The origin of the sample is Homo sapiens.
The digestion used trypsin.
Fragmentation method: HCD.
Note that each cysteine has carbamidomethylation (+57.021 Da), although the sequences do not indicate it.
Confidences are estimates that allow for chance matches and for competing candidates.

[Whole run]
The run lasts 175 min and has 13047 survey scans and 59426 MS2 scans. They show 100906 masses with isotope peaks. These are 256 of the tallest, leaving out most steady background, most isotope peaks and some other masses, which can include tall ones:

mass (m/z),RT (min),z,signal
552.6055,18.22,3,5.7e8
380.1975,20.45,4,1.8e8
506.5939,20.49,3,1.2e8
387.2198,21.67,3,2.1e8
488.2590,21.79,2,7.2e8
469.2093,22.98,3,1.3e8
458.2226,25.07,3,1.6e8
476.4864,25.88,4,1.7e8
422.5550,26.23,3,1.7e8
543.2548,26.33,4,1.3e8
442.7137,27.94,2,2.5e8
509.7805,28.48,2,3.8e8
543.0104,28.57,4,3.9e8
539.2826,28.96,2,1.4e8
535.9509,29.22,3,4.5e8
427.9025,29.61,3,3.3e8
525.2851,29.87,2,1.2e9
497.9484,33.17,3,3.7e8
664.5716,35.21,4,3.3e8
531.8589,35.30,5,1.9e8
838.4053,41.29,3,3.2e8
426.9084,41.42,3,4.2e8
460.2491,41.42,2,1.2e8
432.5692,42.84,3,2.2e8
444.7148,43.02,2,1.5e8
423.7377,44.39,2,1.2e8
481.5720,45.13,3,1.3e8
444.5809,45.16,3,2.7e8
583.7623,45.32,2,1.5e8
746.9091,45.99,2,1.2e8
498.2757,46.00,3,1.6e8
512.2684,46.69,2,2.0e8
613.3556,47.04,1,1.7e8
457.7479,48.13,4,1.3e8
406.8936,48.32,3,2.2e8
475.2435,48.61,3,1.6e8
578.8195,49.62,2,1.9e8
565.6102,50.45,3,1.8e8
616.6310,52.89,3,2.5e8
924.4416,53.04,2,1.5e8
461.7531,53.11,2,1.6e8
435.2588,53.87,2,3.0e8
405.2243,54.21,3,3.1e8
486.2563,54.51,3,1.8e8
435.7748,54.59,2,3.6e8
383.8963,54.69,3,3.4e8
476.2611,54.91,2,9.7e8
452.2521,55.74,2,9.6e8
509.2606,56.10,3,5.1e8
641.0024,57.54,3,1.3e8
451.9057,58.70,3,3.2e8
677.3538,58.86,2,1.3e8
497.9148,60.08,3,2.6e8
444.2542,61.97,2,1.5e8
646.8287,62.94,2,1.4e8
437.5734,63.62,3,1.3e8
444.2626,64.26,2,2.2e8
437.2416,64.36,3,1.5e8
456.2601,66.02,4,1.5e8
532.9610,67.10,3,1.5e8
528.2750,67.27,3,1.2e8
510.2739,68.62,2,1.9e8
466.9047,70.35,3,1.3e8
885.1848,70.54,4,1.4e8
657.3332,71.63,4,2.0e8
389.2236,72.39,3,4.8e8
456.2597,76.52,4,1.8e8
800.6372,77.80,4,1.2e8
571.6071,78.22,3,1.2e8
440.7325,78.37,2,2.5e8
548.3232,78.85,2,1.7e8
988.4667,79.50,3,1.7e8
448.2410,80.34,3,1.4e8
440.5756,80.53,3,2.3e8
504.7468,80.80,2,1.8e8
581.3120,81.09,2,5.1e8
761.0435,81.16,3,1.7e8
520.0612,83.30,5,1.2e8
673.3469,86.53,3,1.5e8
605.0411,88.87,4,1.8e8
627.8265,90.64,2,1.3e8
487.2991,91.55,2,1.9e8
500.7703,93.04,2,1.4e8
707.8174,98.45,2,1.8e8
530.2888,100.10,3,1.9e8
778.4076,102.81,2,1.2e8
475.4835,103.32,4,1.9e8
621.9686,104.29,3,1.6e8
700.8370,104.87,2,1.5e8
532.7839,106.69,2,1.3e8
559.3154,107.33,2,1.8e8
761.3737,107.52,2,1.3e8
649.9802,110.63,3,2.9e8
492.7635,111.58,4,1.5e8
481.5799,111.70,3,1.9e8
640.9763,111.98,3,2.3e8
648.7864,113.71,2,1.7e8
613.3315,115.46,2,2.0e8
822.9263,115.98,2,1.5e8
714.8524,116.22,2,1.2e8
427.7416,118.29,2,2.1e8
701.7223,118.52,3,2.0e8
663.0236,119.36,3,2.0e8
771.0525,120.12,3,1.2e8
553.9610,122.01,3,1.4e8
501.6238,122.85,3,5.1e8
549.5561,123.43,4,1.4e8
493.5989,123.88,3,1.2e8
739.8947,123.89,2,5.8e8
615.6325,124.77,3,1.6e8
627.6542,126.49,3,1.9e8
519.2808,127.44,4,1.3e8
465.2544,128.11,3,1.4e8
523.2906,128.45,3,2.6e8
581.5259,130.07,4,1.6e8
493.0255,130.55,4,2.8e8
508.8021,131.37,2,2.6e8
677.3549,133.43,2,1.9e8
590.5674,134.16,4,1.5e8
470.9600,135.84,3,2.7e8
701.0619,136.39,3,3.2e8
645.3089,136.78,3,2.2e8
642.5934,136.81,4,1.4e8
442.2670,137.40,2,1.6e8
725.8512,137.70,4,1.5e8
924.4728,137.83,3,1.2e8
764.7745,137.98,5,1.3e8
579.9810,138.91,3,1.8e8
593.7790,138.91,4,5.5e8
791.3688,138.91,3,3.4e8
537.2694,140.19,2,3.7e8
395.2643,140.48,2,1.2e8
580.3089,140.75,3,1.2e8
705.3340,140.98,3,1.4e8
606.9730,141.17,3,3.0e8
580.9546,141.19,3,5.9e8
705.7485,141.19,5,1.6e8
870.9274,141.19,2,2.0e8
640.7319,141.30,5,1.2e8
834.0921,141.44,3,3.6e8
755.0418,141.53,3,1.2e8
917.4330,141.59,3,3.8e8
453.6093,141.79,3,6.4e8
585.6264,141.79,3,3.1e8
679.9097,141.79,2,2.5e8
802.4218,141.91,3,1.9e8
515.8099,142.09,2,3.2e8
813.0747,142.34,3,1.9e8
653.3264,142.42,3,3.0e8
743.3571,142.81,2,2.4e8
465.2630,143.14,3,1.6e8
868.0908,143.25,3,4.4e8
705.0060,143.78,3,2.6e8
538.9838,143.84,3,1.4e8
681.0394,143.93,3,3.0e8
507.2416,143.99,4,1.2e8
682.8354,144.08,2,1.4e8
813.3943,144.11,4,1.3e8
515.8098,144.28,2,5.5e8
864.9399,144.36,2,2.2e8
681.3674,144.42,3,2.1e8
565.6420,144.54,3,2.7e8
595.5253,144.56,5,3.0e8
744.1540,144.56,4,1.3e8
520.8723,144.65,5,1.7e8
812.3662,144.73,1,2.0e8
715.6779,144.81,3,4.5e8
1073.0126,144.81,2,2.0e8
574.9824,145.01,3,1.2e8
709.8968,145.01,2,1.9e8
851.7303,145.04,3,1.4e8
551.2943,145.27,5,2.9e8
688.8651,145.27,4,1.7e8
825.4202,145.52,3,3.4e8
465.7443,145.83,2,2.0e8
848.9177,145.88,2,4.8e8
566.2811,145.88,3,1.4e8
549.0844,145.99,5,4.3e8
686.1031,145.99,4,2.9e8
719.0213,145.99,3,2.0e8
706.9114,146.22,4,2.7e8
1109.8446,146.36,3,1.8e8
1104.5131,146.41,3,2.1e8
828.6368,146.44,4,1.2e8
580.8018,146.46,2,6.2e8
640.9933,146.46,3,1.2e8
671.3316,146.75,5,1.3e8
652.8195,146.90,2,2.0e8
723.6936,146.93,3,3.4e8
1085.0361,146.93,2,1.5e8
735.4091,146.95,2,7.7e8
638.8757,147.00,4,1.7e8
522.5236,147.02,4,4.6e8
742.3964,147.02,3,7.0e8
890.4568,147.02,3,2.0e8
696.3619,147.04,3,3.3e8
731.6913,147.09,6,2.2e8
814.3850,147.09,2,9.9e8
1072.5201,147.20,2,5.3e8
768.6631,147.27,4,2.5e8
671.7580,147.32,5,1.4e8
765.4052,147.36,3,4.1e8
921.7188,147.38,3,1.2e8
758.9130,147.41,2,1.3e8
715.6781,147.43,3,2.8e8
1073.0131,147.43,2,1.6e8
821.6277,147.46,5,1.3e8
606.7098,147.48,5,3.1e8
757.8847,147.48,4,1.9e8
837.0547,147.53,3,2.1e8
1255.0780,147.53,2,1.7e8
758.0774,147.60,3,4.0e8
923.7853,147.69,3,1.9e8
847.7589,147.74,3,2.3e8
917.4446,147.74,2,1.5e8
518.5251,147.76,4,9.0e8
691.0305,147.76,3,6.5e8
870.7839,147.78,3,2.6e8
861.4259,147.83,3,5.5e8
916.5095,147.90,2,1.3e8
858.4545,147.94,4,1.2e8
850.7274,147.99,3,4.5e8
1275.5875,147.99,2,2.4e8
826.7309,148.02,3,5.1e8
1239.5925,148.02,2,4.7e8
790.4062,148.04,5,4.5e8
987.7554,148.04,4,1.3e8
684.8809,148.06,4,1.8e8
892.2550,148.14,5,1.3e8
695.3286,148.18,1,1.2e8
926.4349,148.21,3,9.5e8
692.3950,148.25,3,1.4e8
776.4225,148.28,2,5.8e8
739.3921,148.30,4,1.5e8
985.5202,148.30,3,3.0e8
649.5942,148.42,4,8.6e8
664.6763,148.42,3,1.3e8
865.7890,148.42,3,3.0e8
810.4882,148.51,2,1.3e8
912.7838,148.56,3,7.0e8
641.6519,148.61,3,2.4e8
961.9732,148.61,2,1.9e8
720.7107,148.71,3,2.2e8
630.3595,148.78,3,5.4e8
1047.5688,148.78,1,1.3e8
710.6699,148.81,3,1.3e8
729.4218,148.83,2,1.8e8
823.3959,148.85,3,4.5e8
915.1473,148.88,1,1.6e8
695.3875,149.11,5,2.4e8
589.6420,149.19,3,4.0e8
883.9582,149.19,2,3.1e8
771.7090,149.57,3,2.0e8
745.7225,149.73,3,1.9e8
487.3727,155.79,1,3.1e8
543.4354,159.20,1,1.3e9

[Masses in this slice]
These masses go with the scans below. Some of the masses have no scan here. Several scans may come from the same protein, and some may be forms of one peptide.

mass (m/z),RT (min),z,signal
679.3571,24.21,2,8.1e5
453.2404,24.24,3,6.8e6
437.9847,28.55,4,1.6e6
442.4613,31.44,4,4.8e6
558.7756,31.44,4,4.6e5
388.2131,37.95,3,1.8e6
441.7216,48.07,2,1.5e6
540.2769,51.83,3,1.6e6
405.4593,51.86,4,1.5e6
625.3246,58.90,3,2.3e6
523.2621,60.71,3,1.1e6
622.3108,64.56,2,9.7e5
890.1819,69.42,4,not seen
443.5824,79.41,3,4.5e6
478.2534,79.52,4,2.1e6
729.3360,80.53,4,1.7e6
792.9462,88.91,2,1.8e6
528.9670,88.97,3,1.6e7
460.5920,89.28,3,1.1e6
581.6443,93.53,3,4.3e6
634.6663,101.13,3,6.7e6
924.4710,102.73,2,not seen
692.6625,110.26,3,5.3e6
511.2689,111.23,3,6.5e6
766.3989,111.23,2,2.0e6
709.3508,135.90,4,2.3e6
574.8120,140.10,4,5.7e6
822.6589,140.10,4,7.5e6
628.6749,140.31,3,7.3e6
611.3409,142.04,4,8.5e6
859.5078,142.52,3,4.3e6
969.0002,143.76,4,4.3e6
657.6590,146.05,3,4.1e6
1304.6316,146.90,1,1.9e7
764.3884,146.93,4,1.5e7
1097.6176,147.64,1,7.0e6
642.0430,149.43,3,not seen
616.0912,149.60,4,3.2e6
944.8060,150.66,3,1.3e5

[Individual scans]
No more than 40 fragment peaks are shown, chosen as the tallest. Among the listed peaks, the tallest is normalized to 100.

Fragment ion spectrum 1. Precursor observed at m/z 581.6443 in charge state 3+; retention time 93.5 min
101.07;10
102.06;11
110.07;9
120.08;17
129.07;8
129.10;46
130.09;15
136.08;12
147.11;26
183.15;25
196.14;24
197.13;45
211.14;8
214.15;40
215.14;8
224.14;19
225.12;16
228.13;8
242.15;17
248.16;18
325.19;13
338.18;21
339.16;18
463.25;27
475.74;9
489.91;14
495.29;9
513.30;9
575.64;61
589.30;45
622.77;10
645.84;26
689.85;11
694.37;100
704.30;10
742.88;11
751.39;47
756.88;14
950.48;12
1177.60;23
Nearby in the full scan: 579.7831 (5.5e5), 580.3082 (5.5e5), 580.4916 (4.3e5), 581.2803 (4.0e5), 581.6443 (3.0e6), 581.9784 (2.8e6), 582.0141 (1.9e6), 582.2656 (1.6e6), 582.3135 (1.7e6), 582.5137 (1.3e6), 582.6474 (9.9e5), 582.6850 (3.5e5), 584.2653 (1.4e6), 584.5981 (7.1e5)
Fragment annotation: 101.07: a1 | 102.06: E immonium | 129.10: y1-H2O | 130.09: y1-NH3 | 147.11: y1 | 183.15: int. PI-CO | 197.13: int. LT-H2O | 211.14: int. PI | 214.15: a2 | 215.14: int. LT | 224.14: b2-H2O | 225.12: b2-NH3 | 228.13: int. LN | 242.15: b2 | 248.16: y2 | 325.19: int. LNP | 338.18: b3-H2O | 339.16: b3-NH3 | 463.25: y12(3+) | 475.74: y8(2+) | 575.64: prec-H2O(3+) | 589.30: y10(2+) | 645.84: y11(2+) | 689.85: b12-H2O(2+) | 694.37: y12(2+) | 742.88: y13-NH3(2+) | 751.39: y13(2+) | 950.48: y8 | 1177.60: y10
Suggested sequence: QLNPINLTERGCVTK, 99%

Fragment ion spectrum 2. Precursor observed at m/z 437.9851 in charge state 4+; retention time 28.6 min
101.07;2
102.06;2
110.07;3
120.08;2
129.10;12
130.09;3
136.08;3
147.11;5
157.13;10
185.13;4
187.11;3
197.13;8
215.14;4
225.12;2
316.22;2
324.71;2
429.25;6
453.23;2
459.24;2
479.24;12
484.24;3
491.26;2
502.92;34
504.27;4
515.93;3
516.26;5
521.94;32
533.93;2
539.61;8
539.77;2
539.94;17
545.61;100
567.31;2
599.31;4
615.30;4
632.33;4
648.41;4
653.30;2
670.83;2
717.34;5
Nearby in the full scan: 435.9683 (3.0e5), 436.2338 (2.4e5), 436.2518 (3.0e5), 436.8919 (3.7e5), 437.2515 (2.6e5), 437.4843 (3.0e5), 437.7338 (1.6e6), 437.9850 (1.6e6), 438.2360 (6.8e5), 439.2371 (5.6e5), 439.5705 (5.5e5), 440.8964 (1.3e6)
Fragment annotation: 101.07: Q immonium | 102.06: E immonium | 129.10: y1-H2O | 130.09: y1-NH3 | 147.11: y1 | 215.14: y4-NH3(2+) | 504.27: b4 | 615.30: b5-NH3 | 632.33: b5
Suggested sequence: SLRM(ox)QEEGLKDSLVK, 50%

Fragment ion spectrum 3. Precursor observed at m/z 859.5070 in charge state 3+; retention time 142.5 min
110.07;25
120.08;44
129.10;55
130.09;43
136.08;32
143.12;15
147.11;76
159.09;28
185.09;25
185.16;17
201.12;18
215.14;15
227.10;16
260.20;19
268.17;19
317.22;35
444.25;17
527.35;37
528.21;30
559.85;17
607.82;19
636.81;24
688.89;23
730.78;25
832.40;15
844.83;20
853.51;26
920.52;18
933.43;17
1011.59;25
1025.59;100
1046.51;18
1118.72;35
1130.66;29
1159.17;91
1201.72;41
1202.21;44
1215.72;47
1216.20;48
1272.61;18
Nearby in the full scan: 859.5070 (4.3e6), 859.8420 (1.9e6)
Fragment annotation: 129.10: y1-H2O | 130.09: y1-NH3 | 147.11: y1 | 201.12: b2 | 215.14: int. TL | 260.20: y2 | 268.17: int. PLG | 317.22: y3 | 527.35: y5 | 559.85: y10(2+) | 607.82: b12-H2O(2+) | 853.51: prec-H2O(3+) | 920.52: b17(2+) | 1025.59: b19(2+) | 1130.66: b21(2+) | 1159.17: b22(2+) | 1215.72: b23(2+)
Suggested sequence: VTGETRVLSSTTLLPRQPLPLGIK, 90%

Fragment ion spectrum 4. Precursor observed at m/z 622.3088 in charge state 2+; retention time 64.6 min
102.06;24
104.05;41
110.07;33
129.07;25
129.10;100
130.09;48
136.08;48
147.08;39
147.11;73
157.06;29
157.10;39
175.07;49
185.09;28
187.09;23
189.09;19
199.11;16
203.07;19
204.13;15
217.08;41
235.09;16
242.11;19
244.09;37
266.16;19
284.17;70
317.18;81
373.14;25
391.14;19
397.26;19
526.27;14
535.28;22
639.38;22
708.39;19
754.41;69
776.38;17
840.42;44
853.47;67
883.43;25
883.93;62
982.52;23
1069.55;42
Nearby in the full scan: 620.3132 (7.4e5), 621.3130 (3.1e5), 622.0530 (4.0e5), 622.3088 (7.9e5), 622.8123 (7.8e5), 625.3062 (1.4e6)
Fragment annotation: 102.06: E immonium | 110.07: H immonium | 129.10: y1-H2O | 130.09: y1-NH3 | 147.08: a2 | 147.11: y1 | 157.06: b2-H2O | 175.07: b2 | 189.09: int. SE-CO | 217.08: int. SE | 244.09: b3-H2O | 266.16: y2-H2O | 284.17: y2 | 373.14: b4-H2O | 391.14: b4 | 397.26: y3 | 526.27: y9-H2O(2+) | 535.28: y9(2+) | 639.38: y5 | 754.41: y6 | 853.47: y7 | 982.52: y8 | 1069.55: y9
Suggested sequence: SSSEVDELIHK, 99%

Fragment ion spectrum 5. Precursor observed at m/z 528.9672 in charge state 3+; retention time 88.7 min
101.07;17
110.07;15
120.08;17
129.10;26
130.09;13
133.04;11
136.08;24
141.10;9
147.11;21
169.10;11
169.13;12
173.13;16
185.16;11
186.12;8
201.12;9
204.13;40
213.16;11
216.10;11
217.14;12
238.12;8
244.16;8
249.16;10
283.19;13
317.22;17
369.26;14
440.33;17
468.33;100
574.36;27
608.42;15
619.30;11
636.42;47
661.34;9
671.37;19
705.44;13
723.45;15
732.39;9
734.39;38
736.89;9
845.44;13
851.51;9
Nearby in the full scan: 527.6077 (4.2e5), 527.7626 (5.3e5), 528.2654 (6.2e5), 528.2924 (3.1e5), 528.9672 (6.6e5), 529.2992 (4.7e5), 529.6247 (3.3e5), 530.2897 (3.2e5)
Fragment annotation: 101.07: Q immonium | 129.10: y1-H2O | 130.09: y1-NH3 | 133.04: C(cam) immonium | 141.10: int. PA-CO | 147.11: y1 | 169.10: int. PA | 173.13: int. SL-CO | 185.16: int. LV-CO | 186.12: y2-H2O | 201.12: int. SL | 204.13: y2 | 213.16: int. LV | 216.10: int. SQ | 283.19: b5(2+) | 317.22: y3 | 369.26: b3 | 440.33: a4 | 468.33: b4 | 574.36: y6 | 608.42: a6 | 636.42: b6 | 705.44: b7-H2O | 723.45: b7 | 734.39: y7 | 851.51: b8
Suggested sequence: RLVVPASQCGSLIGK, 99%

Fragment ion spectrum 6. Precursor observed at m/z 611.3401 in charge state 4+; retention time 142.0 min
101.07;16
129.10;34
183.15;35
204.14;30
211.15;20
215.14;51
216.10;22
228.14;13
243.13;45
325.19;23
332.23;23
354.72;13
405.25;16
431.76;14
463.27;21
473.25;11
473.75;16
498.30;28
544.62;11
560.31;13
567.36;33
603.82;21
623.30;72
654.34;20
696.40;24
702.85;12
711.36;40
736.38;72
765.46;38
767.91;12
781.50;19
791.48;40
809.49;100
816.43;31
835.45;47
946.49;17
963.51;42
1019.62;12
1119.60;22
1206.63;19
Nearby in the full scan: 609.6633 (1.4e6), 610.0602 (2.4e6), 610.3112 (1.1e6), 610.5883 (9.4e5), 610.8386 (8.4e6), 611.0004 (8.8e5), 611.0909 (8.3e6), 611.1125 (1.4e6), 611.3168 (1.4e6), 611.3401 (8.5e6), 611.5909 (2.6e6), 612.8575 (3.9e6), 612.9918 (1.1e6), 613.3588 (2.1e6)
Fragment annotation: 243.13: b2 | 325.19: int. PLN | 332.23: y3 | 354.72: b6(2+) | 405.25: b7(2+) | 463.27: y4 | 473.75: y8-NH3(2+) | 498.30: b4 | 544.62: y15(3+) | 560.31: y10(2+) | 603.82: y11(2+) | 623.30: y5 | 654.34: y12(2+) | 702.85: y13-NH3(2+) | 711.36: y13(2+) | 736.38: y6 | 767.91: y14(2+) | 791.48: b7-H2O | 809.49: b7 | 816.43: y15(2+) | 835.45: y7 | 946.49: y8-NH3 | 963.51: y8 | 1019.62: b9 | 1119.60: y10 | 1206.63: y11
Suggested sequence: IEVRIPTPLNTSGVQVICMKGK isolated at M+2, 99%

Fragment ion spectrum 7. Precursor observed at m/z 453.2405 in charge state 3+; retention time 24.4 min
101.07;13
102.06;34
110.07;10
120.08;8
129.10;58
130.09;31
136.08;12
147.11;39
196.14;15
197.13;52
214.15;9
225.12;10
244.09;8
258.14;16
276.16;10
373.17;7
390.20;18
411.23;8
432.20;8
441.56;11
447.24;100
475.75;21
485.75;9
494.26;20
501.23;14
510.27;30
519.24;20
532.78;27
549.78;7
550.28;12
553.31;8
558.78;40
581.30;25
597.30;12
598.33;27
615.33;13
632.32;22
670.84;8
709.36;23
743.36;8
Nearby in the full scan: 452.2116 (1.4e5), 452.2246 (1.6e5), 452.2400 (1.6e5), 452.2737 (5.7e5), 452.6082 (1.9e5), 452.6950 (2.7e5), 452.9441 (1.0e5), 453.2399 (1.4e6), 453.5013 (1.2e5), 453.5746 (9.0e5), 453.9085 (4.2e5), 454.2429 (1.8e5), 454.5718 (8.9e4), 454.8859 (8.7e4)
Fragment annotation: 101.07: a1 | 102.06: E immonium | 129.10: y1-H2O | 130.09: y1-NH3 | 147.11: y1 | 214.15: a2 | 225.12: b2-NH3 | 244.09: int. EN | 258.14: y2-H2O | 276.16: y2 | 373.17: y3-NH3 | 390.20: y3 | 411.23: b7-H2O(2+) | 447.24: prec-H2O(3+) | 475.75: b8-H2O(2+) | 485.75: y8-NH3(2+) | 494.26: y8(2+) | 501.23: y4-H2O | 510.27: b4-NH3 | 519.24: y4 | 532.78: b9-H2O(2+) | 549.78: y9-H2O(2+) | 550.28: y9-NH3(2+) | 558.78: y9(2+) | 581.30: b5-NH3 | 597.30: b10-H2O(2+) | 598.33: b5 | 615.33: y10(2+) | 632.32: y5 | 709.36: b6-NH3 | 743.36: y6-NH3
Suggested sequence: QLERAQLENEK, 99%

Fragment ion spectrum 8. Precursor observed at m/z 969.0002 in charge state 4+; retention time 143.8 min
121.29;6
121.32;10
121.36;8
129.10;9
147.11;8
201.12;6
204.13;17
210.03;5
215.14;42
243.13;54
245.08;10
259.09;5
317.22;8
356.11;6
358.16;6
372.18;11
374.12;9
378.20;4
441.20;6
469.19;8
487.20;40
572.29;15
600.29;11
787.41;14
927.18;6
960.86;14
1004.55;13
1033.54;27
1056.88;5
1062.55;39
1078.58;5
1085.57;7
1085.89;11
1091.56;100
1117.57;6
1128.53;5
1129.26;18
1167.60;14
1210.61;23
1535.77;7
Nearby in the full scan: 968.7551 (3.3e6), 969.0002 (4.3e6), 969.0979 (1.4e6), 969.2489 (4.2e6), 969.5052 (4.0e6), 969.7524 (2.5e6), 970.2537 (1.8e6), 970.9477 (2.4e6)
Fragment annotation: 129.10: y1-H2O | 147.11: y1 | 201.12: int. IS | 204.13: y2 | 215.14: a2 | 243.13: b2 | 245.08: int. ED | 259.09: int. EE | 317.22: y3 | 356.11: int. EED-H2O | 358.16: int. EDI | 372.18: b3 | 374.12: int. EED | 469.19: b4-H2O | 487.20: b4 | 572.29: a5 | 600.29: b5 | 927.18: y27(3+) | 960.86: y28(3+) | 1004.55: y29(3+) | 1033.54: y30(3+) | 1062.55: y31(3+) | 1091.56: y32(3+) | 1117.57: y11 | 1129.26: y33(3+) | 1167.60: y34(3+) | 1210.61: y35(3+)
Suggested sequence: LEEDISSSMTNSTAASRPPVTLRLVVPASQCGSLIGK isolated at M+1, 75%; else LEEDISSSMTN(deam)STAASRPPVTLRLVVPASQCGSLIGK, 10%

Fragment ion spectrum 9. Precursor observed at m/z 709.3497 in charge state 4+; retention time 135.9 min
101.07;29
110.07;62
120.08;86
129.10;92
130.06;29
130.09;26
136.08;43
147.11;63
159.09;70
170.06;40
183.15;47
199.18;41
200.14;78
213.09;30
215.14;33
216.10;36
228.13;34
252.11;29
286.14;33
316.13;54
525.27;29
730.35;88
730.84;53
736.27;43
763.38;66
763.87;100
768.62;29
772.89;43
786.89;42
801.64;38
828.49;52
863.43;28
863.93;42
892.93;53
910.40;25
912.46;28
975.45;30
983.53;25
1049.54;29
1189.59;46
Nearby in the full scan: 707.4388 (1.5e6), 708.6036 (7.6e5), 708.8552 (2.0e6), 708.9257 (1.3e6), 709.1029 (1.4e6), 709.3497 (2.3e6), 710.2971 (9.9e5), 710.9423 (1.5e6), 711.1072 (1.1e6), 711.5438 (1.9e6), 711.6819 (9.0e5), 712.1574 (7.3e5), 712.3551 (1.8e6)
Fragment annotation: 101.07: Q immonium | 129.10: y1-H2O | 130.09: y1-NH3 | 136.08: Y immonium | 147.11: y1 | 159.09: W immonium | 200.14: a2 | 228.13: b2 | 525.27: y8(2+) | 730.35: b13(2+) | 786.89: b14(2+) | 892.93: b16(2+) | 912.46: b8-NH3 | 1049.54: y8
Suggested sequence: INSRTSNRASDEQIPDPWSQYLQK isolated at M+1, 60%

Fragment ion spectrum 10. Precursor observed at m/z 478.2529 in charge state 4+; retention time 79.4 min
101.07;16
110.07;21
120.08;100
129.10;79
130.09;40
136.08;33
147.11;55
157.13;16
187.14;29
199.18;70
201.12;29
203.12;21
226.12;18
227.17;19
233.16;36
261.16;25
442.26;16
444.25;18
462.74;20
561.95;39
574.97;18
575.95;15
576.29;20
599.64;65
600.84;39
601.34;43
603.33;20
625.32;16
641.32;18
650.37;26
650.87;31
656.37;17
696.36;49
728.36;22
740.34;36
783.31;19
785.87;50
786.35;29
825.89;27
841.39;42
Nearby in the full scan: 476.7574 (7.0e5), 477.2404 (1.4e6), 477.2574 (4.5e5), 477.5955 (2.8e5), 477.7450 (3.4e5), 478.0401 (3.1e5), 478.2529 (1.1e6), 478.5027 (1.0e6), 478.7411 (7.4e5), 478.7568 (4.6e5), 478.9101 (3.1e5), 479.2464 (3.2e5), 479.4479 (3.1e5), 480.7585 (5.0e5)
Fragment annotation: 101.07: Q immonium | 110.07: H immonium | 129.10: y1-H2O | 130.09: y1-NH3 | 147.11: y1 | 199.18: a2 | 227.17: b2 | 261.16: y2 | 561.95: y14(3+) | 576.29: y5 | 599.64: y15(3+) | 601.34: b10-H2O(2+) | 728.36: y12(2+) | 785.87: y13(2+)
Suggested sequence: ILLDLQRTHEDESVNK, 90%

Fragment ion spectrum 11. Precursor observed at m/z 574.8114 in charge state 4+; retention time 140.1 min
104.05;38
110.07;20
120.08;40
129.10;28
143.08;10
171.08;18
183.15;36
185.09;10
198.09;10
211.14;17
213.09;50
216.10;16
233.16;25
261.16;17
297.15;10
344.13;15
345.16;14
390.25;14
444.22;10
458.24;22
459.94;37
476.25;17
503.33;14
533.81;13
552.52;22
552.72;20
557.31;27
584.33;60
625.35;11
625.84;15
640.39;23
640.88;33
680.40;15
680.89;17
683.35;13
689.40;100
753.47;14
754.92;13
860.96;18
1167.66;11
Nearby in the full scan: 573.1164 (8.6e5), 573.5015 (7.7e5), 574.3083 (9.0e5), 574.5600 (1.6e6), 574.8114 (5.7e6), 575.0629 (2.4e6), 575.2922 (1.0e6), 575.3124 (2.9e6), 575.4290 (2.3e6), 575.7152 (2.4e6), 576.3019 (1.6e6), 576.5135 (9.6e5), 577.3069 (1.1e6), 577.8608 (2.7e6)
Fragment annotation: 104.05: M immonium | 110.07: H immonium | 120.08: F immonium | 129.10: y1-H2O | 183.15: int. PL-CO | 185.09: int. PD-CO | 198.09: int. NT-H2O | 211.14: int. PL | 213.09: int. PD | 216.10: int. NT | 233.16: a2 | 261.16: b2 | 344.13: int. PDM | 390.25: y3 | 458.24: b4-H2O | 459.94: y12(3+) | 476.25: b4 | 503.33: y4 | 533.81: y9(2+) | 557.31: b5-H2O | 584.33: y10(2+) | 640.39: y5 | 640.88: y11(2+) | 680.40: y12-H2O(2+) | 680.89: y12-NH3(2+) | 689.40: y12(2+) | 753.47: y6 | 754.92: y13(2+) | 860.96: y15(2+) | 1167.66: y10
Suggested sequence: IFNTVPDMPLTNAQLHLSRK isolated at M+1, 99%

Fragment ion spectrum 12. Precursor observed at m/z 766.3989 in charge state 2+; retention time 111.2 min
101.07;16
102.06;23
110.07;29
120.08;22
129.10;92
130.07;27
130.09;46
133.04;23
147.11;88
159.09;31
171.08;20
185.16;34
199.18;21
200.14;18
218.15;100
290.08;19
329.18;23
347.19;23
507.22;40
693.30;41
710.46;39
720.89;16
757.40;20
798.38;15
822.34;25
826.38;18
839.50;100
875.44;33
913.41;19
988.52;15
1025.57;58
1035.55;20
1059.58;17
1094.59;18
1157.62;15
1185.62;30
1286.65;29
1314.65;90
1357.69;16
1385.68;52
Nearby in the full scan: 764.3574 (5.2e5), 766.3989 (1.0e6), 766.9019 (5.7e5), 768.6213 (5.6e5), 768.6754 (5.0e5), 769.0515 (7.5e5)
Fragment annotation: 102.06: E immonium | 129.10: y1-H2O | 130.09: y1-NH3 | 133.04: C(cam) immonium | 147.11: y1 | 159.09: W immonium | 185.16: a2 | 200.14: y2-H2O | 218.15: y2 | 290.08: int. CE | 329.18: y3-H2O | 347.19: y3 | 507.22: y4 | 693.30: y5 | 710.46: b6 | 757.40: prec-H2O(2+) | 822.34: y6 | 839.50: b7 | 1025.57: b8 | 1157.62: a9 | 1185.62: b9 | 1286.65: a10 | 1314.65: b10 | 1357.69: a11 | 1385.68: b11
Suggested sequence: LVERLVEWCEAK, 99%

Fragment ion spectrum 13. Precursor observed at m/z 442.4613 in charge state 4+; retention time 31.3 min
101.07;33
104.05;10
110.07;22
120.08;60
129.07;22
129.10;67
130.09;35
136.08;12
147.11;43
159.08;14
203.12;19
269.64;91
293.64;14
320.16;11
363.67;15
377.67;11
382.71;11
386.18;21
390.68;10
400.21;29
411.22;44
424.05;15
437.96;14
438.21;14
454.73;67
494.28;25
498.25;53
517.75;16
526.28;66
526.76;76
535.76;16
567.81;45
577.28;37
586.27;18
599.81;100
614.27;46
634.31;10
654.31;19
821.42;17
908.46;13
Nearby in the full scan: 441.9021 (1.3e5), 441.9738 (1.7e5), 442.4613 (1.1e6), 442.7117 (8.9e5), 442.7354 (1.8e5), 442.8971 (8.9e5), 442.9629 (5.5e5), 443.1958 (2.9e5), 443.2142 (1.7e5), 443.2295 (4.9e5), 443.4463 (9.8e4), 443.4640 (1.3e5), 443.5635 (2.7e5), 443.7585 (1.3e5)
Fragment annotation: 104.05: M immonium | 120.08: F immonium | 129.10: y1-H2O | 130.09: y1-NH3 | 147.11: y1 | 159.08: int. TG | 377.67: b8-H2O(2+) | 382.71: y7(2+) | 386.18: b4 | 411.22: y8(2+) | 437.96: prec-H2O(4+) | 438.21: prec-NH3(4+) | 454.73: y9(2+) | 498.25: y10(2+) | 517.75: y11-H2O(2+) | 526.76: y11(2+) | 577.28: y12(2+) | 586.27: a6 | 614.27: b6 | 821.42: y8 | 908.46: y9
Suggested sequence: DGRGPMTGSSGGDR(me2)GGFK, 35%

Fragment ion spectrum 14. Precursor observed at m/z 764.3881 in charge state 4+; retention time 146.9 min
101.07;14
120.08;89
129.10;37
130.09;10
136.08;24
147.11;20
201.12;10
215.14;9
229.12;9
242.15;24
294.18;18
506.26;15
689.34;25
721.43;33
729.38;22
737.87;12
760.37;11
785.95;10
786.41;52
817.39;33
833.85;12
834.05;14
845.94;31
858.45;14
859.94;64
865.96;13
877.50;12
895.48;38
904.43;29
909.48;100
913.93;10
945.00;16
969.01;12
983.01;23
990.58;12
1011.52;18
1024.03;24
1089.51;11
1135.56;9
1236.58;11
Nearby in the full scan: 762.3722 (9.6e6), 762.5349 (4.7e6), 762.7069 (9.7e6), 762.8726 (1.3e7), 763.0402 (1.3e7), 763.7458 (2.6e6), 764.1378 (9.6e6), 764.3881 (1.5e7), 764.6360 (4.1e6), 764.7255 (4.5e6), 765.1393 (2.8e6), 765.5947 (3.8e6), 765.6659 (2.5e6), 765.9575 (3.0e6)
Fragment annotation: 101.07: Q immonium | 120.08: F immonium | 129.10: y1-H2O | 130.09: y1-NH3 | 136.08: Y immonium | 147.11: y1 | 201.12: int. SL | 242.15: b2 | 294.18: y2 | 506.26: y4 | 721.43: y13(2+) | 785.95: y14(2+) | 865.96: y15(2+) | 909.48: y16(2+) | 945.00: y17(2+) | 1024.03: y19(2+)
Suggested sequence: LQLEYCSLSAASCEPLASVLRAKPDFK isolated at M+1, 90%

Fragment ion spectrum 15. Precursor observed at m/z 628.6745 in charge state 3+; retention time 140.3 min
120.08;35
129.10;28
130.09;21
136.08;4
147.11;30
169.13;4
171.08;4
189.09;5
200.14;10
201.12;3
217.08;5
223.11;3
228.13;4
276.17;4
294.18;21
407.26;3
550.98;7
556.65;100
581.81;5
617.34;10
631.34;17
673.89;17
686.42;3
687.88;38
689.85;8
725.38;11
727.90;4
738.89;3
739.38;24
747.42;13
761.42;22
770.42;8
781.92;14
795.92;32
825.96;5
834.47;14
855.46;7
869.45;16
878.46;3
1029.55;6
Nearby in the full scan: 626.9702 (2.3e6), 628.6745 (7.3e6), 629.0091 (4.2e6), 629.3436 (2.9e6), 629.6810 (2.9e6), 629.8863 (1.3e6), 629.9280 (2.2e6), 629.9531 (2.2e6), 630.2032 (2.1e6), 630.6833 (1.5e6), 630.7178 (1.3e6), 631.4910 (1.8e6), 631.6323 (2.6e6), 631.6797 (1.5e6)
Fragment annotation: 120.08: F immonium | 129.10: y1-H2O | 130.09: y1-NH3 | 147.11: y1 | 189.09: a2 | 217.08: b2 | 276.17: y2-H2O | 294.18: y2 | 407.26: y3 | 556.65: y15(3+) | 689.85: b13(2+) | 727.90: y13-NH3(2+) | 739.38: b14(2+) | 795.92: b15(2+) | 825.96: y15-NH3(2+) | 834.47: y15(2+) | 869.45: b16(2+)
Suggested sequence: TDPVTGRSRGFGFVLFK, 90%

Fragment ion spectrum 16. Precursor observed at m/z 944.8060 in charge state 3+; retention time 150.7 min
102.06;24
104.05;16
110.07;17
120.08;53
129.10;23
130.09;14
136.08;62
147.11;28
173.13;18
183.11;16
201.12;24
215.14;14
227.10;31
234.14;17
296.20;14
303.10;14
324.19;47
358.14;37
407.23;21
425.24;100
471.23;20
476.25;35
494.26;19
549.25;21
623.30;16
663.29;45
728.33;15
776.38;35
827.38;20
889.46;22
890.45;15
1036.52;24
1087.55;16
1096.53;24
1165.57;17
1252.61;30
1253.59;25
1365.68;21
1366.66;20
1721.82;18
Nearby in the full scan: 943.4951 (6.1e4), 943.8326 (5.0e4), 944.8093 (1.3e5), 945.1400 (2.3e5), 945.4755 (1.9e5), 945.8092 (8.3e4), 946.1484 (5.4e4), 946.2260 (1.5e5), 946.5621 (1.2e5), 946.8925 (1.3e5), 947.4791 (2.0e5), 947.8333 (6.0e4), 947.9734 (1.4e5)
Fragment annotation: 102.06: E immonium | 104.05: M immonium | 120.08: F immonium | 129.10: y1-H2O | 130.09: y1-NH3 | 147.11: y1 | 173.13: int. VT-CO | 183.11: int. VT-H2O | 201.12: int. VT | 227.10: int. EP | 234.14: y2 | 296.20: a3 | 324.19: b3 | 358.14: int. PEM | 407.23: b4-H2O | 425.24: b4 | 471.23: int. PEMI | 494.26: b5-H2O | 549.25: y5 | 623.30: b6-H2O | 663.29: y6 | 776.38: y7 | 889.46: y8 | 1036.52: y9 | 1087.55: y20-H2O(2+) | 1096.53: y20(2+) | 1165.57: y10 | 1252.61: y11 | 1365.68: y12
Suggested sequence: (pyro)-QLVTSEPEMIGAEVISEFLINGEESK, 90%

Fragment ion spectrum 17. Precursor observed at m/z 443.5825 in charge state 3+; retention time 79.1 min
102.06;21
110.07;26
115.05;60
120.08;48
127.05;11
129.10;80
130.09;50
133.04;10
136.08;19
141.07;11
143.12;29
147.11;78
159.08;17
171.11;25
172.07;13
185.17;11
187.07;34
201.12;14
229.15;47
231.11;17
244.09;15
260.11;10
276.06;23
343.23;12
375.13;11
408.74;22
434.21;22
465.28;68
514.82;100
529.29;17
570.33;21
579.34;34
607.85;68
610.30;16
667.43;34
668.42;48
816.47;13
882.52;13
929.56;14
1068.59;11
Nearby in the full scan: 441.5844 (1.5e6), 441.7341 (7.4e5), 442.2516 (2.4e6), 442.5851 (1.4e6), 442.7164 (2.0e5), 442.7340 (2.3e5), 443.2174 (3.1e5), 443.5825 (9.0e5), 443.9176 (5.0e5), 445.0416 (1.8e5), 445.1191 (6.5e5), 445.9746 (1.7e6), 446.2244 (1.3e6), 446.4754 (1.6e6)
Fragment annotation: 102.06: E immonium | 115.05: b2 | 129.10: y1-H2O | 130.09: y1-NH3 | 147.11: y1 | 159.08: int. GE-CO | 172.07: b3 | 187.07: int. GE | 229.15: y2-NH3 | 244.09: int. GGE | 343.23: y3 | 408.74: y7(2+) | 465.28: y8(2+) | 514.82: y9(2+) | 570.33: y10-H2O(2+) | 579.34: y10(2+) | 607.85: y11(2+) | 816.47: y7 | 929.56: y8
Suggested sequence: GGGEVIVRMSPVK, 99%

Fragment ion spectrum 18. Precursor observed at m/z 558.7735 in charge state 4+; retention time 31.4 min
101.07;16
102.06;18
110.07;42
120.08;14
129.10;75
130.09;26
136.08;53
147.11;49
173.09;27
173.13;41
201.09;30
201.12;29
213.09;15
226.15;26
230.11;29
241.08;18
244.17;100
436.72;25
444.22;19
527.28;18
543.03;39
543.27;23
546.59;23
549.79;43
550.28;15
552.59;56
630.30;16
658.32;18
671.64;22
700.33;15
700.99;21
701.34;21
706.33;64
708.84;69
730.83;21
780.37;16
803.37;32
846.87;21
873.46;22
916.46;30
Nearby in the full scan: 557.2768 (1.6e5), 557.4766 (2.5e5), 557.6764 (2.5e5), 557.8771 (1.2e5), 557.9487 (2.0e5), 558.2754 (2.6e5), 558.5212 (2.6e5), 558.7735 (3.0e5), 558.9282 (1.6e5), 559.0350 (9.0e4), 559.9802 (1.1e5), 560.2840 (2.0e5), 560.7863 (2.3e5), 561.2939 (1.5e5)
Fragment annotation: 101.07: Q immonium | 102.06: E immonium | 110.07: H immonium | 129.10: y1-H2O | 130.09: y1-NH3 | 136.08: Y immonium | 147.11: y1 | 173.13: a2 | 201.12: b2 | 226.15: y2-H2O | 244.17: y2 | 706.33: y17(3+)
Suggested sequence: LSQEQHRIQHNSDYSYPK isolated at M+2, 60%

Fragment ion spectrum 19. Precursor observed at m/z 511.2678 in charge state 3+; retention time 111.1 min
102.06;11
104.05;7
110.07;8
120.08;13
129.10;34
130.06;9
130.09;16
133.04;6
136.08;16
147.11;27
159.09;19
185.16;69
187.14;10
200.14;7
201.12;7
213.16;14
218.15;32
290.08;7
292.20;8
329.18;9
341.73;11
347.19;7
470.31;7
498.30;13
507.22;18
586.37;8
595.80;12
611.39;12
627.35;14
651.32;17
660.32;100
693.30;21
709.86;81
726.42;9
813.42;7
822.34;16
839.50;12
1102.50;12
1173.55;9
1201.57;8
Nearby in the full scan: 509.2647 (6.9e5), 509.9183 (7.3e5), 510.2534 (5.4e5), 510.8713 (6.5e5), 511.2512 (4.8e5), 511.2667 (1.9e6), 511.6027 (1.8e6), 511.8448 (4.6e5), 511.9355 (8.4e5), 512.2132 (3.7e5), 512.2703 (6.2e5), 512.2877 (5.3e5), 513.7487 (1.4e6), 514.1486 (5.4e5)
Same neutral mass as scan 12, at another charge and at about the same time. Shared peaks include that scan's b7, y1, y2, y3, y4, y5 and y6.
Fragment annotation: 102.06: E immonium | 129.10: y1-H2O | 130.09: y1-NH3 | 133.04: C(cam) immonium | 147.11: y1 | 159.09: W immonium | 185.16: a2 | 200.14: y2-H2O | 201.12: y2-NH3 | 213.16: b2 | 218.15: y2 | 290.08: int. CE | 329.18: y3-H2O | 347.19: y3 | 470.31: a4 | 498.30: b4 | 507.22: y4 | 595.80: y9(2+) | 611.39: b5 | 651.32: y10-H2O(2+) | 660.32: y10(2+) | 693.30: y5 | 709.86: y11(2+) | 822.34: y6 | 839.50: b7
Suggested sequence: LVERLVEWCEAK, 99%

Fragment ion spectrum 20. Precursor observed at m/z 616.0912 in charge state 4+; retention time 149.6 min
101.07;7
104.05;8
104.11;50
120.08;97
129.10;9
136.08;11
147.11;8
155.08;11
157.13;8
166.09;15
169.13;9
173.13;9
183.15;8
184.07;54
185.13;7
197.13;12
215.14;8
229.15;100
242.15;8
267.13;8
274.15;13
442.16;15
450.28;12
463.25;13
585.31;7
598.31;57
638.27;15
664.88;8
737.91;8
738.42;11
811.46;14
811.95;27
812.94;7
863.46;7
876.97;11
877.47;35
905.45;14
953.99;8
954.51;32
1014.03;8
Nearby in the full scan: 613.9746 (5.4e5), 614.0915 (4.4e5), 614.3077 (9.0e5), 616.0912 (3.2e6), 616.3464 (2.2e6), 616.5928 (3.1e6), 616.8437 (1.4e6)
Fragment annotation: 101.07: Q immonium | 120.08: F immonium | 129.10: y1-H2O | 147.11: y1 | 242.15: b2 | 811.46: b8 | 905.45: y8
Suggested sequence: IQASGILQLFASLLTPQSSCKAK, 60%

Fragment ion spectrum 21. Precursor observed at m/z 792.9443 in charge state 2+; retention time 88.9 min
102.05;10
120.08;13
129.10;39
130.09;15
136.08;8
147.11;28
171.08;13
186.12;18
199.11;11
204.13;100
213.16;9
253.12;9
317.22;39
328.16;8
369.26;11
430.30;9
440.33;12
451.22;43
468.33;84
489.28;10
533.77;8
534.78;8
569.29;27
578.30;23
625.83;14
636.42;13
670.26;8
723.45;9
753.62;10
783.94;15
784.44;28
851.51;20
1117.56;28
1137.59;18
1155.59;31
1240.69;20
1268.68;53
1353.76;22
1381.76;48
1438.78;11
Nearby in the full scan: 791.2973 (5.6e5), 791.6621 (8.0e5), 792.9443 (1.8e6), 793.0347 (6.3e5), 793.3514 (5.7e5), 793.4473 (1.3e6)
Same neutral mass as scan 5, in a different charge state and at about the same time. The peaks in common include that scan's b3, b4, b6, b7, b8, y1, y2 and y3.
Fragment annotation: 129.10: y1-H2O | 130.09: y1-NH3 | 147.11: y1 | 186.12: y2-H2O | 204.13: y2 | 213.16: int. LV | 317.22: y3 | 369.26: b3 | 430.30: y4 | 440.33: a4 | 468.33: b4 | 534.78: b10(2+) | 569.29: b11-H2O(2+) | 578.30: b11(2+) | 625.83: b12-H2O(2+) | 636.42: b6 | 723.45: b7 | 783.94: prec-H2O(2+) | 784.44: prec-NH3(2+) | 851.51: b8 | 1117.56: y11 | 1137.59: b11-H2O | 1155.59: b11 | 1268.68: b12 | 1353.76: a13 | 1381.76: b13 | 1438.78: b14
Suggested sequence: RLVVPASQCGSLIGK, 99%

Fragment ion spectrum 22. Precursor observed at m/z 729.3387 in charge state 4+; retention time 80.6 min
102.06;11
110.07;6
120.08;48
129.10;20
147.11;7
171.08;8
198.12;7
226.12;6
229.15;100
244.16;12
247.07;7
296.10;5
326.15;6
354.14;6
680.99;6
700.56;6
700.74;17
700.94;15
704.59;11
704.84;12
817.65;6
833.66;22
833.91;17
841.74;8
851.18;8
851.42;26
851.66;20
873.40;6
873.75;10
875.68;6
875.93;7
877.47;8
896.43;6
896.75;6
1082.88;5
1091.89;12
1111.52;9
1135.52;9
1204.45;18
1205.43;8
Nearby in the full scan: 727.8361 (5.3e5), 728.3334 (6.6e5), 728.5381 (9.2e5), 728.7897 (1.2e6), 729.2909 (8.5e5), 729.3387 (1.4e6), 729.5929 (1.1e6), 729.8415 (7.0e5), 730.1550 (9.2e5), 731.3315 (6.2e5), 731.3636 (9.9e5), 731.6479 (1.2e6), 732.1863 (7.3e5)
Fragment annotation: no assignments
Suggested sequence: unassigned

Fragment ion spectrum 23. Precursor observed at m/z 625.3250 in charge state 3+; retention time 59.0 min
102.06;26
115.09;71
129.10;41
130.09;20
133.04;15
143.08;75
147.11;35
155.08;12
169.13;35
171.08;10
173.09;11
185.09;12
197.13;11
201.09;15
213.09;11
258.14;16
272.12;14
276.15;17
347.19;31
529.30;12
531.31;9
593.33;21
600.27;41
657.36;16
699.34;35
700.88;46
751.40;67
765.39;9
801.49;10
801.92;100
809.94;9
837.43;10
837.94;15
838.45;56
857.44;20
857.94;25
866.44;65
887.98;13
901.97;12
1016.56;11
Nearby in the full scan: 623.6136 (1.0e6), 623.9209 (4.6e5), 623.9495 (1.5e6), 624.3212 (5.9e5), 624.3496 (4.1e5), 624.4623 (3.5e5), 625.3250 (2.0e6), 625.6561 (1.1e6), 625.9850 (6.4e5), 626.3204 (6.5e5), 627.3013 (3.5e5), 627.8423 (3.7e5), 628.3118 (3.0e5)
Fragment annotation: 102.06: E immonium | 115.09: a2 | 129.10: y1-H2O | 130.09: y1-NH3 | 143.08: b2 | 147.11: y1 | 173.09: int. AE-CO | 201.09: int. AE | 258.14: y2-H2O | 272.12: b3 | 276.15: y2 | 347.19: y3 | 529.30: y9(2+) | 531.31: y5 | 593.33: y10(2+) | 657.36: y11(2+) | 699.34: b13-NH3(2+) | 700.88: y12(2+) | 751.40: y13(2+) | 801.92: y14(2+) | 857.44: y15-H2O(2+) | 857.94: y15-NH3(2+) | 866.44: y15(2+) | 901.97: y16(2+)
Suggested sequence: AAETTSQQERLQAIAEK, 99%

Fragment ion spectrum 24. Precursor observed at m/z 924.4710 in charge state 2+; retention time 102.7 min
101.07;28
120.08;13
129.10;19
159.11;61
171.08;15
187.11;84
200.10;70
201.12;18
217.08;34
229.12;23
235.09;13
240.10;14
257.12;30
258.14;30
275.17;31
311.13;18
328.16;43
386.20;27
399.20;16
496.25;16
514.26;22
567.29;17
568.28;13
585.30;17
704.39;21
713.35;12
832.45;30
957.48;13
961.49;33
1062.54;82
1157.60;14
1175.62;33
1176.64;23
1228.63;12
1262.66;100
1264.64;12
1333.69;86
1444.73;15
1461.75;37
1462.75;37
Fragment annotation: 101.07: Q immonium | 159.11: a2 | 187.11: b2 | 200.10: int. AQ | 201.12: int. SL | 217.08: y2-H2O | 229.12: int. VE | 235.09: y2 | 257.12: int. QQ | 258.14: b3 | 328.16: int. AQQ | 386.20: b4 | 399.20: int. AQQA | 496.25: b5-H2O | 514.26: b5 | 567.29: b6-H2O | 585.30: b6 | 704.39: y6 | 832.45: y7 | 961.49: y8 | 1062.54: y9 | 1175.62: y10 | 1262.66: y11 | 1333.69: y12 | 1444.73: y13-NH3 | 1461.75: y13 | 1462.75: y13 isotope
Suggested sequence: SVAQQASLTEQRLTVES isolated at M+1, 90%

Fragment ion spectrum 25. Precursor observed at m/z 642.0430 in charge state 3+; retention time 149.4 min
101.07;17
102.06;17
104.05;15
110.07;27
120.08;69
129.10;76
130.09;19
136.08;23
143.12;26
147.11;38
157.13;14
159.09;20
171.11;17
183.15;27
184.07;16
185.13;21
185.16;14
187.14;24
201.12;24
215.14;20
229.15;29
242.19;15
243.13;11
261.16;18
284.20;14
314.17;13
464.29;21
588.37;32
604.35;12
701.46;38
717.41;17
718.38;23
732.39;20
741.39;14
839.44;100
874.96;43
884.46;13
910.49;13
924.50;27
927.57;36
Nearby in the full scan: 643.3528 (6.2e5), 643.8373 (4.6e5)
Fragment annotation: 101.07: Q immonium | 102.06: E immonium | 104.05: M immonium | 129.10: y1-H2O | 130.09: y1-NH3 | 143.12: a2 | 147.11: y1 | 171.11: b2 | 229.15: y2-NH3 | 284.20: b3 | 314.17: int. ALE | 464.29: y8(2+) | 604.35: y5 | 927.57: y8
Suggested sequence: GLLALEGELTPILVQMVK, 85%

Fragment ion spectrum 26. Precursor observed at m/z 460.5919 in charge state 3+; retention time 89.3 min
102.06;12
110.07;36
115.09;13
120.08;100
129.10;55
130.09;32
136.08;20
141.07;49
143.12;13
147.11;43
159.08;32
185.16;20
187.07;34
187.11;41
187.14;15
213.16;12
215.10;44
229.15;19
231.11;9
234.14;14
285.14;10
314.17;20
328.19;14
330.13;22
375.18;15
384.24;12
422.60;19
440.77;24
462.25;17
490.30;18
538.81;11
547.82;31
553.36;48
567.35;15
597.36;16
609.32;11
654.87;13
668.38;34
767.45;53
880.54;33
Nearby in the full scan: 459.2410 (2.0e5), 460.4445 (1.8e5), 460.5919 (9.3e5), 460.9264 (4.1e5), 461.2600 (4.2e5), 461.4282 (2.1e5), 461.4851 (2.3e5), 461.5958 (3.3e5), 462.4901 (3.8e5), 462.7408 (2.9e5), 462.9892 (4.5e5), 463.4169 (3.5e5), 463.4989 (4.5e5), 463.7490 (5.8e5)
Fragment annotation: 110.07: H immonium | 129.10: y1-H2O | 130.09: y1-NH3 | 147.11: y1 | 159.08: a2 | 185.16: int. VI-CO | 187.07: b2 | 187.11: int. DV-CO | 213.16: int. VI | 215.10: int. DV | 314.17: int. VDV | 328.19: int. DVI | 330.13: int. DVD | 440.77: y7(2+) | 490.30: y8(2+) | 538.81: y9-H2O(2+) | 547.82: y9(2+) | 553.36: y4 | 597.36: y10(2+) | 654.87: y11(2+) | 668.38: y5 | 767.45: y6 | 880.54: y7
Suggested sequence: ADVDVIVDLRHK, 99%

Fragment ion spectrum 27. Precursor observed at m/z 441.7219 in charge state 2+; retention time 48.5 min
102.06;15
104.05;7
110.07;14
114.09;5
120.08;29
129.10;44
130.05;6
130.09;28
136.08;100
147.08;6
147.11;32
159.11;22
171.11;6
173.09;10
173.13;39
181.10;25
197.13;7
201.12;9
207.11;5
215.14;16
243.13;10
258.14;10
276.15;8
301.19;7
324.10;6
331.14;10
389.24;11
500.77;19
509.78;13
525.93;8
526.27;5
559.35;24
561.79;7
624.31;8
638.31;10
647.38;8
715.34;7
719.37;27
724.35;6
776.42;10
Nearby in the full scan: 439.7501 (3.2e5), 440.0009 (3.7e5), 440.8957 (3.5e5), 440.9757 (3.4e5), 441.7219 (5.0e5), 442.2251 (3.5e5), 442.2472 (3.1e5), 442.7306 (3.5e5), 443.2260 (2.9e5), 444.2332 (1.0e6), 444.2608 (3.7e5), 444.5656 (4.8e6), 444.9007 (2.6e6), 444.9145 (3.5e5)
Fragment annotation: 102.06: E immonium | 129.10: y1-H2O | 130.09: y1-NH3 | 136.08: Y immonium | 147.11: y1 | 258.14: y2-H2O | 276.15: y2 | 324.10: b2 | 331.14: int. CGI | 389.24: y3 | 559.35: y5 | 719.37: y6
Suggested sequence: YCGILEK, 99%

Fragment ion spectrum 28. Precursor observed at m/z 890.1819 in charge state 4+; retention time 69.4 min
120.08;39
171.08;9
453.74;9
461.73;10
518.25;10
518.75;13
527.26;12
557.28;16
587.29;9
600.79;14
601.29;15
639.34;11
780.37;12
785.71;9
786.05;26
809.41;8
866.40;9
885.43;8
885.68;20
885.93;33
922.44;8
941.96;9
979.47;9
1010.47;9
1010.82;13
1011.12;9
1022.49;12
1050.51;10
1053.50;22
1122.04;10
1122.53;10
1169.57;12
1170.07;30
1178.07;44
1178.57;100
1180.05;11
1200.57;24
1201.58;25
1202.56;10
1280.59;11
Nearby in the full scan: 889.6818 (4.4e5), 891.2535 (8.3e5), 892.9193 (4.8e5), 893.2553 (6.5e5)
Fragment annotation: no assignments
Suggested sequence: no confident match

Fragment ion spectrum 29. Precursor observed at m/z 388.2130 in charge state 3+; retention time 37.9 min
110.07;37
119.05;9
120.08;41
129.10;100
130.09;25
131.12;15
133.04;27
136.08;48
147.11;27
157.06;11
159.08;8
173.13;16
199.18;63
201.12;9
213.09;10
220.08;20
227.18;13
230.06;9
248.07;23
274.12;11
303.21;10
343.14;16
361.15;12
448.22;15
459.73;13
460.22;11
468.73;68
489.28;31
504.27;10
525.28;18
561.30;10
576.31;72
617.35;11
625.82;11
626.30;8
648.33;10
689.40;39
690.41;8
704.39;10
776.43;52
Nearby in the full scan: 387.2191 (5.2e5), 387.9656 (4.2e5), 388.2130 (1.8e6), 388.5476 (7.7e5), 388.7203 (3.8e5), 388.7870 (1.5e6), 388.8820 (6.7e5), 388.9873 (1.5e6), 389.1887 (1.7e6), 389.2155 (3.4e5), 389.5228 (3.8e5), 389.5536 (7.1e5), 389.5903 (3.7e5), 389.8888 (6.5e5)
Fragment annotation: 129.10: y1-H2O | 130.09: y1-NH3 | 133.04: C(cam) immonium | 147.11: y1 | 173.13: int. SL-CO | 199.18: a2 | 201.12: int. SL | 220.08: int. CS-CO | 227.18: b2 | 230.06: int. CS-H2O | 248.07: int. CS | 274.12: int. LC | 303.21: y2 | 459.73: y8-H2O(2+) | 460.22: y8-NH3(2+) | 468.73: y8(2+) | 489.28: y4 | 525.28: y9(2+) | 576.31: y5 | 689.40: y6 | 776.43: y7
Suggested sequence: LLCSLSGERK, 99%

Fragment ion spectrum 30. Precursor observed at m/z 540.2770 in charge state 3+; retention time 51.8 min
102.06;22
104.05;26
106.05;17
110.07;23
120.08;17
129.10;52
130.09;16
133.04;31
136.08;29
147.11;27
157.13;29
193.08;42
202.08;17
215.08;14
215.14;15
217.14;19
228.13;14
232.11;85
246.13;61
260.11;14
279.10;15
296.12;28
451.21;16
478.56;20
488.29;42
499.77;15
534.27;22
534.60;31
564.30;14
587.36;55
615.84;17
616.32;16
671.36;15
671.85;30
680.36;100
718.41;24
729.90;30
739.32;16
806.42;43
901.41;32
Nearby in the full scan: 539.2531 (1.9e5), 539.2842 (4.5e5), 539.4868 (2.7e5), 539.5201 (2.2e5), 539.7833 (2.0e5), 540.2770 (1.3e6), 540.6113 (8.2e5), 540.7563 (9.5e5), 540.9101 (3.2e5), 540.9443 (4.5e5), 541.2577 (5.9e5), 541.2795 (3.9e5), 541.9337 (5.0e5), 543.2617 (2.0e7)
Fragment annotation: 102.06: E immonium | 104.05: M immonium | 129.10: y1-H2O | 130.09: y1-NH3 | 133.04: a1 | 147.11: y1 | 228.13: int. IN | 232.11: a2 | 260.11: b2 | 451.21: b7(2+) | 488.29: y4 | 534.27: prec-H2O(3+) | 534.60: prec-NH3(3+) | 587.36: y5 | 615.84: y10(2+) | 671.36: y11-H2O(2+) | 671.85: y11-NH3(2+) | 680.36: y11(2+) | 718.41: y6 | 729.90: y12(2+) | 901.41: b7
Suggested sequence: CVERINEMVNRAK, 99%

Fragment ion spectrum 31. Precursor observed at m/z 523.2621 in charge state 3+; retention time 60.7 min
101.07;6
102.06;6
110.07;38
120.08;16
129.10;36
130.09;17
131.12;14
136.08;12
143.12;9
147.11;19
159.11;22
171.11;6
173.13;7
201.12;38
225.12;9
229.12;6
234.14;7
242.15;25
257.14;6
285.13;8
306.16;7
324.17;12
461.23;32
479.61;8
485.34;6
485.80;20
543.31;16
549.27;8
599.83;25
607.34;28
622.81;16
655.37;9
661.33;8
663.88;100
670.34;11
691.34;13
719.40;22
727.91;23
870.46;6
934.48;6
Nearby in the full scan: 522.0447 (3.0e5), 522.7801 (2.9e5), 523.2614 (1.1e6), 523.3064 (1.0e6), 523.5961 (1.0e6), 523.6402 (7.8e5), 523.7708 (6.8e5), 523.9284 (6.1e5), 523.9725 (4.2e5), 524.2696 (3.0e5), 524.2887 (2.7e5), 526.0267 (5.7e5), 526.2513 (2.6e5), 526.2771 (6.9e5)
Fragment annotation: 102.06: E immonium | 110.07: H immonium | 120.08: F immonium | 129.10: y1-H2O | 130.09: y1-NH3 | 136.08: Y immonium | 147.11: y1 | 159.11: a2 | 201.12: y4-NH3(2+) | 234.14: y2 | 306.16: b3-H2O | 324.17: b3 | 461.23: y11(3+) | 549.27: y9(2+) | 622.81: y10(2+) | 691.34: y11(2+) | 934.48: y8
Suggested sequence: SVHFYAECRALSK, 99%

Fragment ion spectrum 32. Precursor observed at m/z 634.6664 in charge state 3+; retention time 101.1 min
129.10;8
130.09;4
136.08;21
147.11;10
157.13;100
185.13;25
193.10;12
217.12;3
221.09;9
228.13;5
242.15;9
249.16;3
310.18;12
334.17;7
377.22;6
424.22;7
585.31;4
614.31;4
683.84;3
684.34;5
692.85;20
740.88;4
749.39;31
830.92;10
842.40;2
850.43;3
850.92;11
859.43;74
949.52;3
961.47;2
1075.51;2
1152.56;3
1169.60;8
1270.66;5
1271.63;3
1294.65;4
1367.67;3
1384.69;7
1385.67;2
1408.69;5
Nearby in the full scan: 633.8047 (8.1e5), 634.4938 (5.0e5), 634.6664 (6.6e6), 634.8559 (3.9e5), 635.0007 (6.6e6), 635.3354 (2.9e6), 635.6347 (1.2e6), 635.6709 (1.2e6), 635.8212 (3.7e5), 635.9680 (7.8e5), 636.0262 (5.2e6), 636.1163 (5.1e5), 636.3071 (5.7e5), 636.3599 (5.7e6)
Fragment annotation: 129.10: y1-H2O | 130.09: y1-NH3 | 136.08: Y immonium | 147.11: y1 | 157.13: a2 | 185.13: b2 | 193.10: int. GY-CO | 221.09: int. GY | 228.13: int. LN | 242.15: b3 | 310.18: y2 | 334.17: int. IGY | 424.22: y3 | 585.31: y9(2+) | 683.84: y11-H2O(2+) | 684.34: y11-NH3(2+) | 692.85: y11(2+) | 740.88: y12-NH3(2+) | 749.39: y12(2+) | 830.92: y13(2+) | 850.43: y14-H2O(2+) | 850.92: y14-NH3(2+) | 859.43: y14(2+) | 949.52: y7 | 1169.60: y9 | 1270.66: y10 | 1367.67: y11-NH3 | 1384.69: y11
Suggested sequence: AIGYLNTGYQRQLNYK, 99%

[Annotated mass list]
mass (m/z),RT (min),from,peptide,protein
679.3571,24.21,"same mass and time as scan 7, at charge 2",QLERAQLENEK,RDX
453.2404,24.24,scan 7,QLERAQLENEK,RDX
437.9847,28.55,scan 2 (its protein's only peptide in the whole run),SLRM(ox)QEEGLKDSLVK (uncertain),"RAB44, if the peptide is right (rests on one peptide)"
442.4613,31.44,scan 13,DGRGPMTGSSGGDR(me2)GGFK (only a guess),"TAF15, if the peptide is right"
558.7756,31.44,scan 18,LSQEQHRIQHNSDYSYPK isolated at M+2 (uncertain),"TRAPPC8, if the peptide is right"
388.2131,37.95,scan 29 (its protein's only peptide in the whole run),LLCSLSGERK,C19orf12 (rests on one peptide)
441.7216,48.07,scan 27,YCGILEK,ARHGAP26
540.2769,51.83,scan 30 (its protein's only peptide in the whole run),CVERINEMVNRAK,NAGK (rests on one peptide)
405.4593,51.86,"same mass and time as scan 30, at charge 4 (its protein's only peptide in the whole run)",CVERINEMVNRAK,NAGK (rests on one peptide)
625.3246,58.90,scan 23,AAETTSQQERLQAIAEK,PALM
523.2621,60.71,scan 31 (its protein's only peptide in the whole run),SVHFYAECRALSK,PPP1R21 (rests on one peptide)
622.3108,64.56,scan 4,SSSEVDELIHK,PALM
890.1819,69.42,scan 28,unknown,-
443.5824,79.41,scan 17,GGGEVIVRMSPVK,RTCA
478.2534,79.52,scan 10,ILLDLQRTHEDESVNK,PPIP5K1
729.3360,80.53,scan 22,unknown,-
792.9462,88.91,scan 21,RLVVPASQCGSLIGK,PCBP2 (or a close relative)
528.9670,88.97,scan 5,RLVVPASQCGSLIGK,PCBP2 (or a close relative)
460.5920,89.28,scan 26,ADVDVIVDLRHK,TRAPPC8
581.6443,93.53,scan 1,QLNPINLTERGCVTK,RTCA
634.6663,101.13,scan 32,AIGYLNTGYQRQLNYK,A2M
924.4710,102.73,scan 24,SVAQQASLTEQRLTVES isolated at M+1,RAP1GDS1
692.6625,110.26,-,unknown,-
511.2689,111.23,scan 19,LVERLVEWCEAK,RAP1GDS1
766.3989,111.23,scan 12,LVERLVEWCEAK,RAP1GDS1
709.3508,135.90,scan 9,INSRTSNRASDEQIPDPWSQYLQK isolated at M+1 (uncertain),"TRAPPC8, if the peptide is right"
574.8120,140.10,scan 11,IFNTVPDMPLTNAQLHLSRK isolated at M+1,ARHGAP26
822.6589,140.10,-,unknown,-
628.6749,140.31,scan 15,TDPVTGRSRGFGFVLFK,HNRNPDL
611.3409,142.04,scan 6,IEVRIPTPLNTSGVQVICMKGK isolated at M+2,AP2M1
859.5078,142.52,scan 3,VTGETRVLSSTTLLPRQPLPLGIK,PALM
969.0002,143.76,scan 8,LEEDISSSMTNSTAASRPPVTLRLVVPASQCGSLIGK isolated at M+1 (uncertain),PCBP2
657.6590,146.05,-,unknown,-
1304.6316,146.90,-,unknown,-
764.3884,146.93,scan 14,LQLEYCSLSAASCEPLASVLRAKPDFK isolated at M+1,RNH1
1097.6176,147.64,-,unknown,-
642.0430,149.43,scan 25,GLLALEGELTPILVQMVK,PPIP5K1 (or a close relative)
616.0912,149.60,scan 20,IQASGILQLFASLLTPQSSCKAK (uncertain),"RAP1GDS1, if the peptide is right"
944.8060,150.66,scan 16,(pyro)-QLVTSEPEMIGAEVISEFLINGEESK,TRAPPC8

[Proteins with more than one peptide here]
- Scans 1 and 17: 2 peptides of RNA 3'-terminal phosphate cyclase (RTCA, O00442). These scans cover residues 164-191 of its 366 residues.
- Scans 3, 4 and 23: 3 peptides of Paralemmin-1 (PALM, O75781). These scans cover residues 5-21, 181-204 and 228-238 of its 387 residues.
- Scans 5, 8 and 21: 2 peptides of Poly(rC)-binding protein 2 (PCBP2, Q15366). These scans cover residues 79-115 of its 365 residues. 1 of the peptides could also come from a close relative.
- Scans 10 and 25: 2 peptides of Inositol hexakisphosphate and diphosphoinositol-pentakisphosphate kinase 1 (PPIP5K1, Q6PFW1). These scans cover residues 592-609 and 798-813 of its 1433 residues. 1 of the peptides could also come from a close relative.
- Scans 11 and 27: 2 peptides of Rho GTPase-activating protein 26 (ARHGAP26, Q9UNA1). These scans cover residues 141-147 and 567-586 of its 814 residues.
- Scans 12, 19 and 24: 2 peptides of Rap1 GTPase-GDP dissociation stimulator 1 (RAP1GDS1, P52306). These scans cover residues 446-457 and 591-607 of its 607 residues. Scan 20 may belong here too.
- Scans 16 and 26: 2 peptides of Trafficking protein particle complex subunit 8 (TRAPPC8, Q9Y2L5). These scans cover residues 795-820 and 1344-1355 of its 1435 residues. Scans 9 and 18 may belong here too.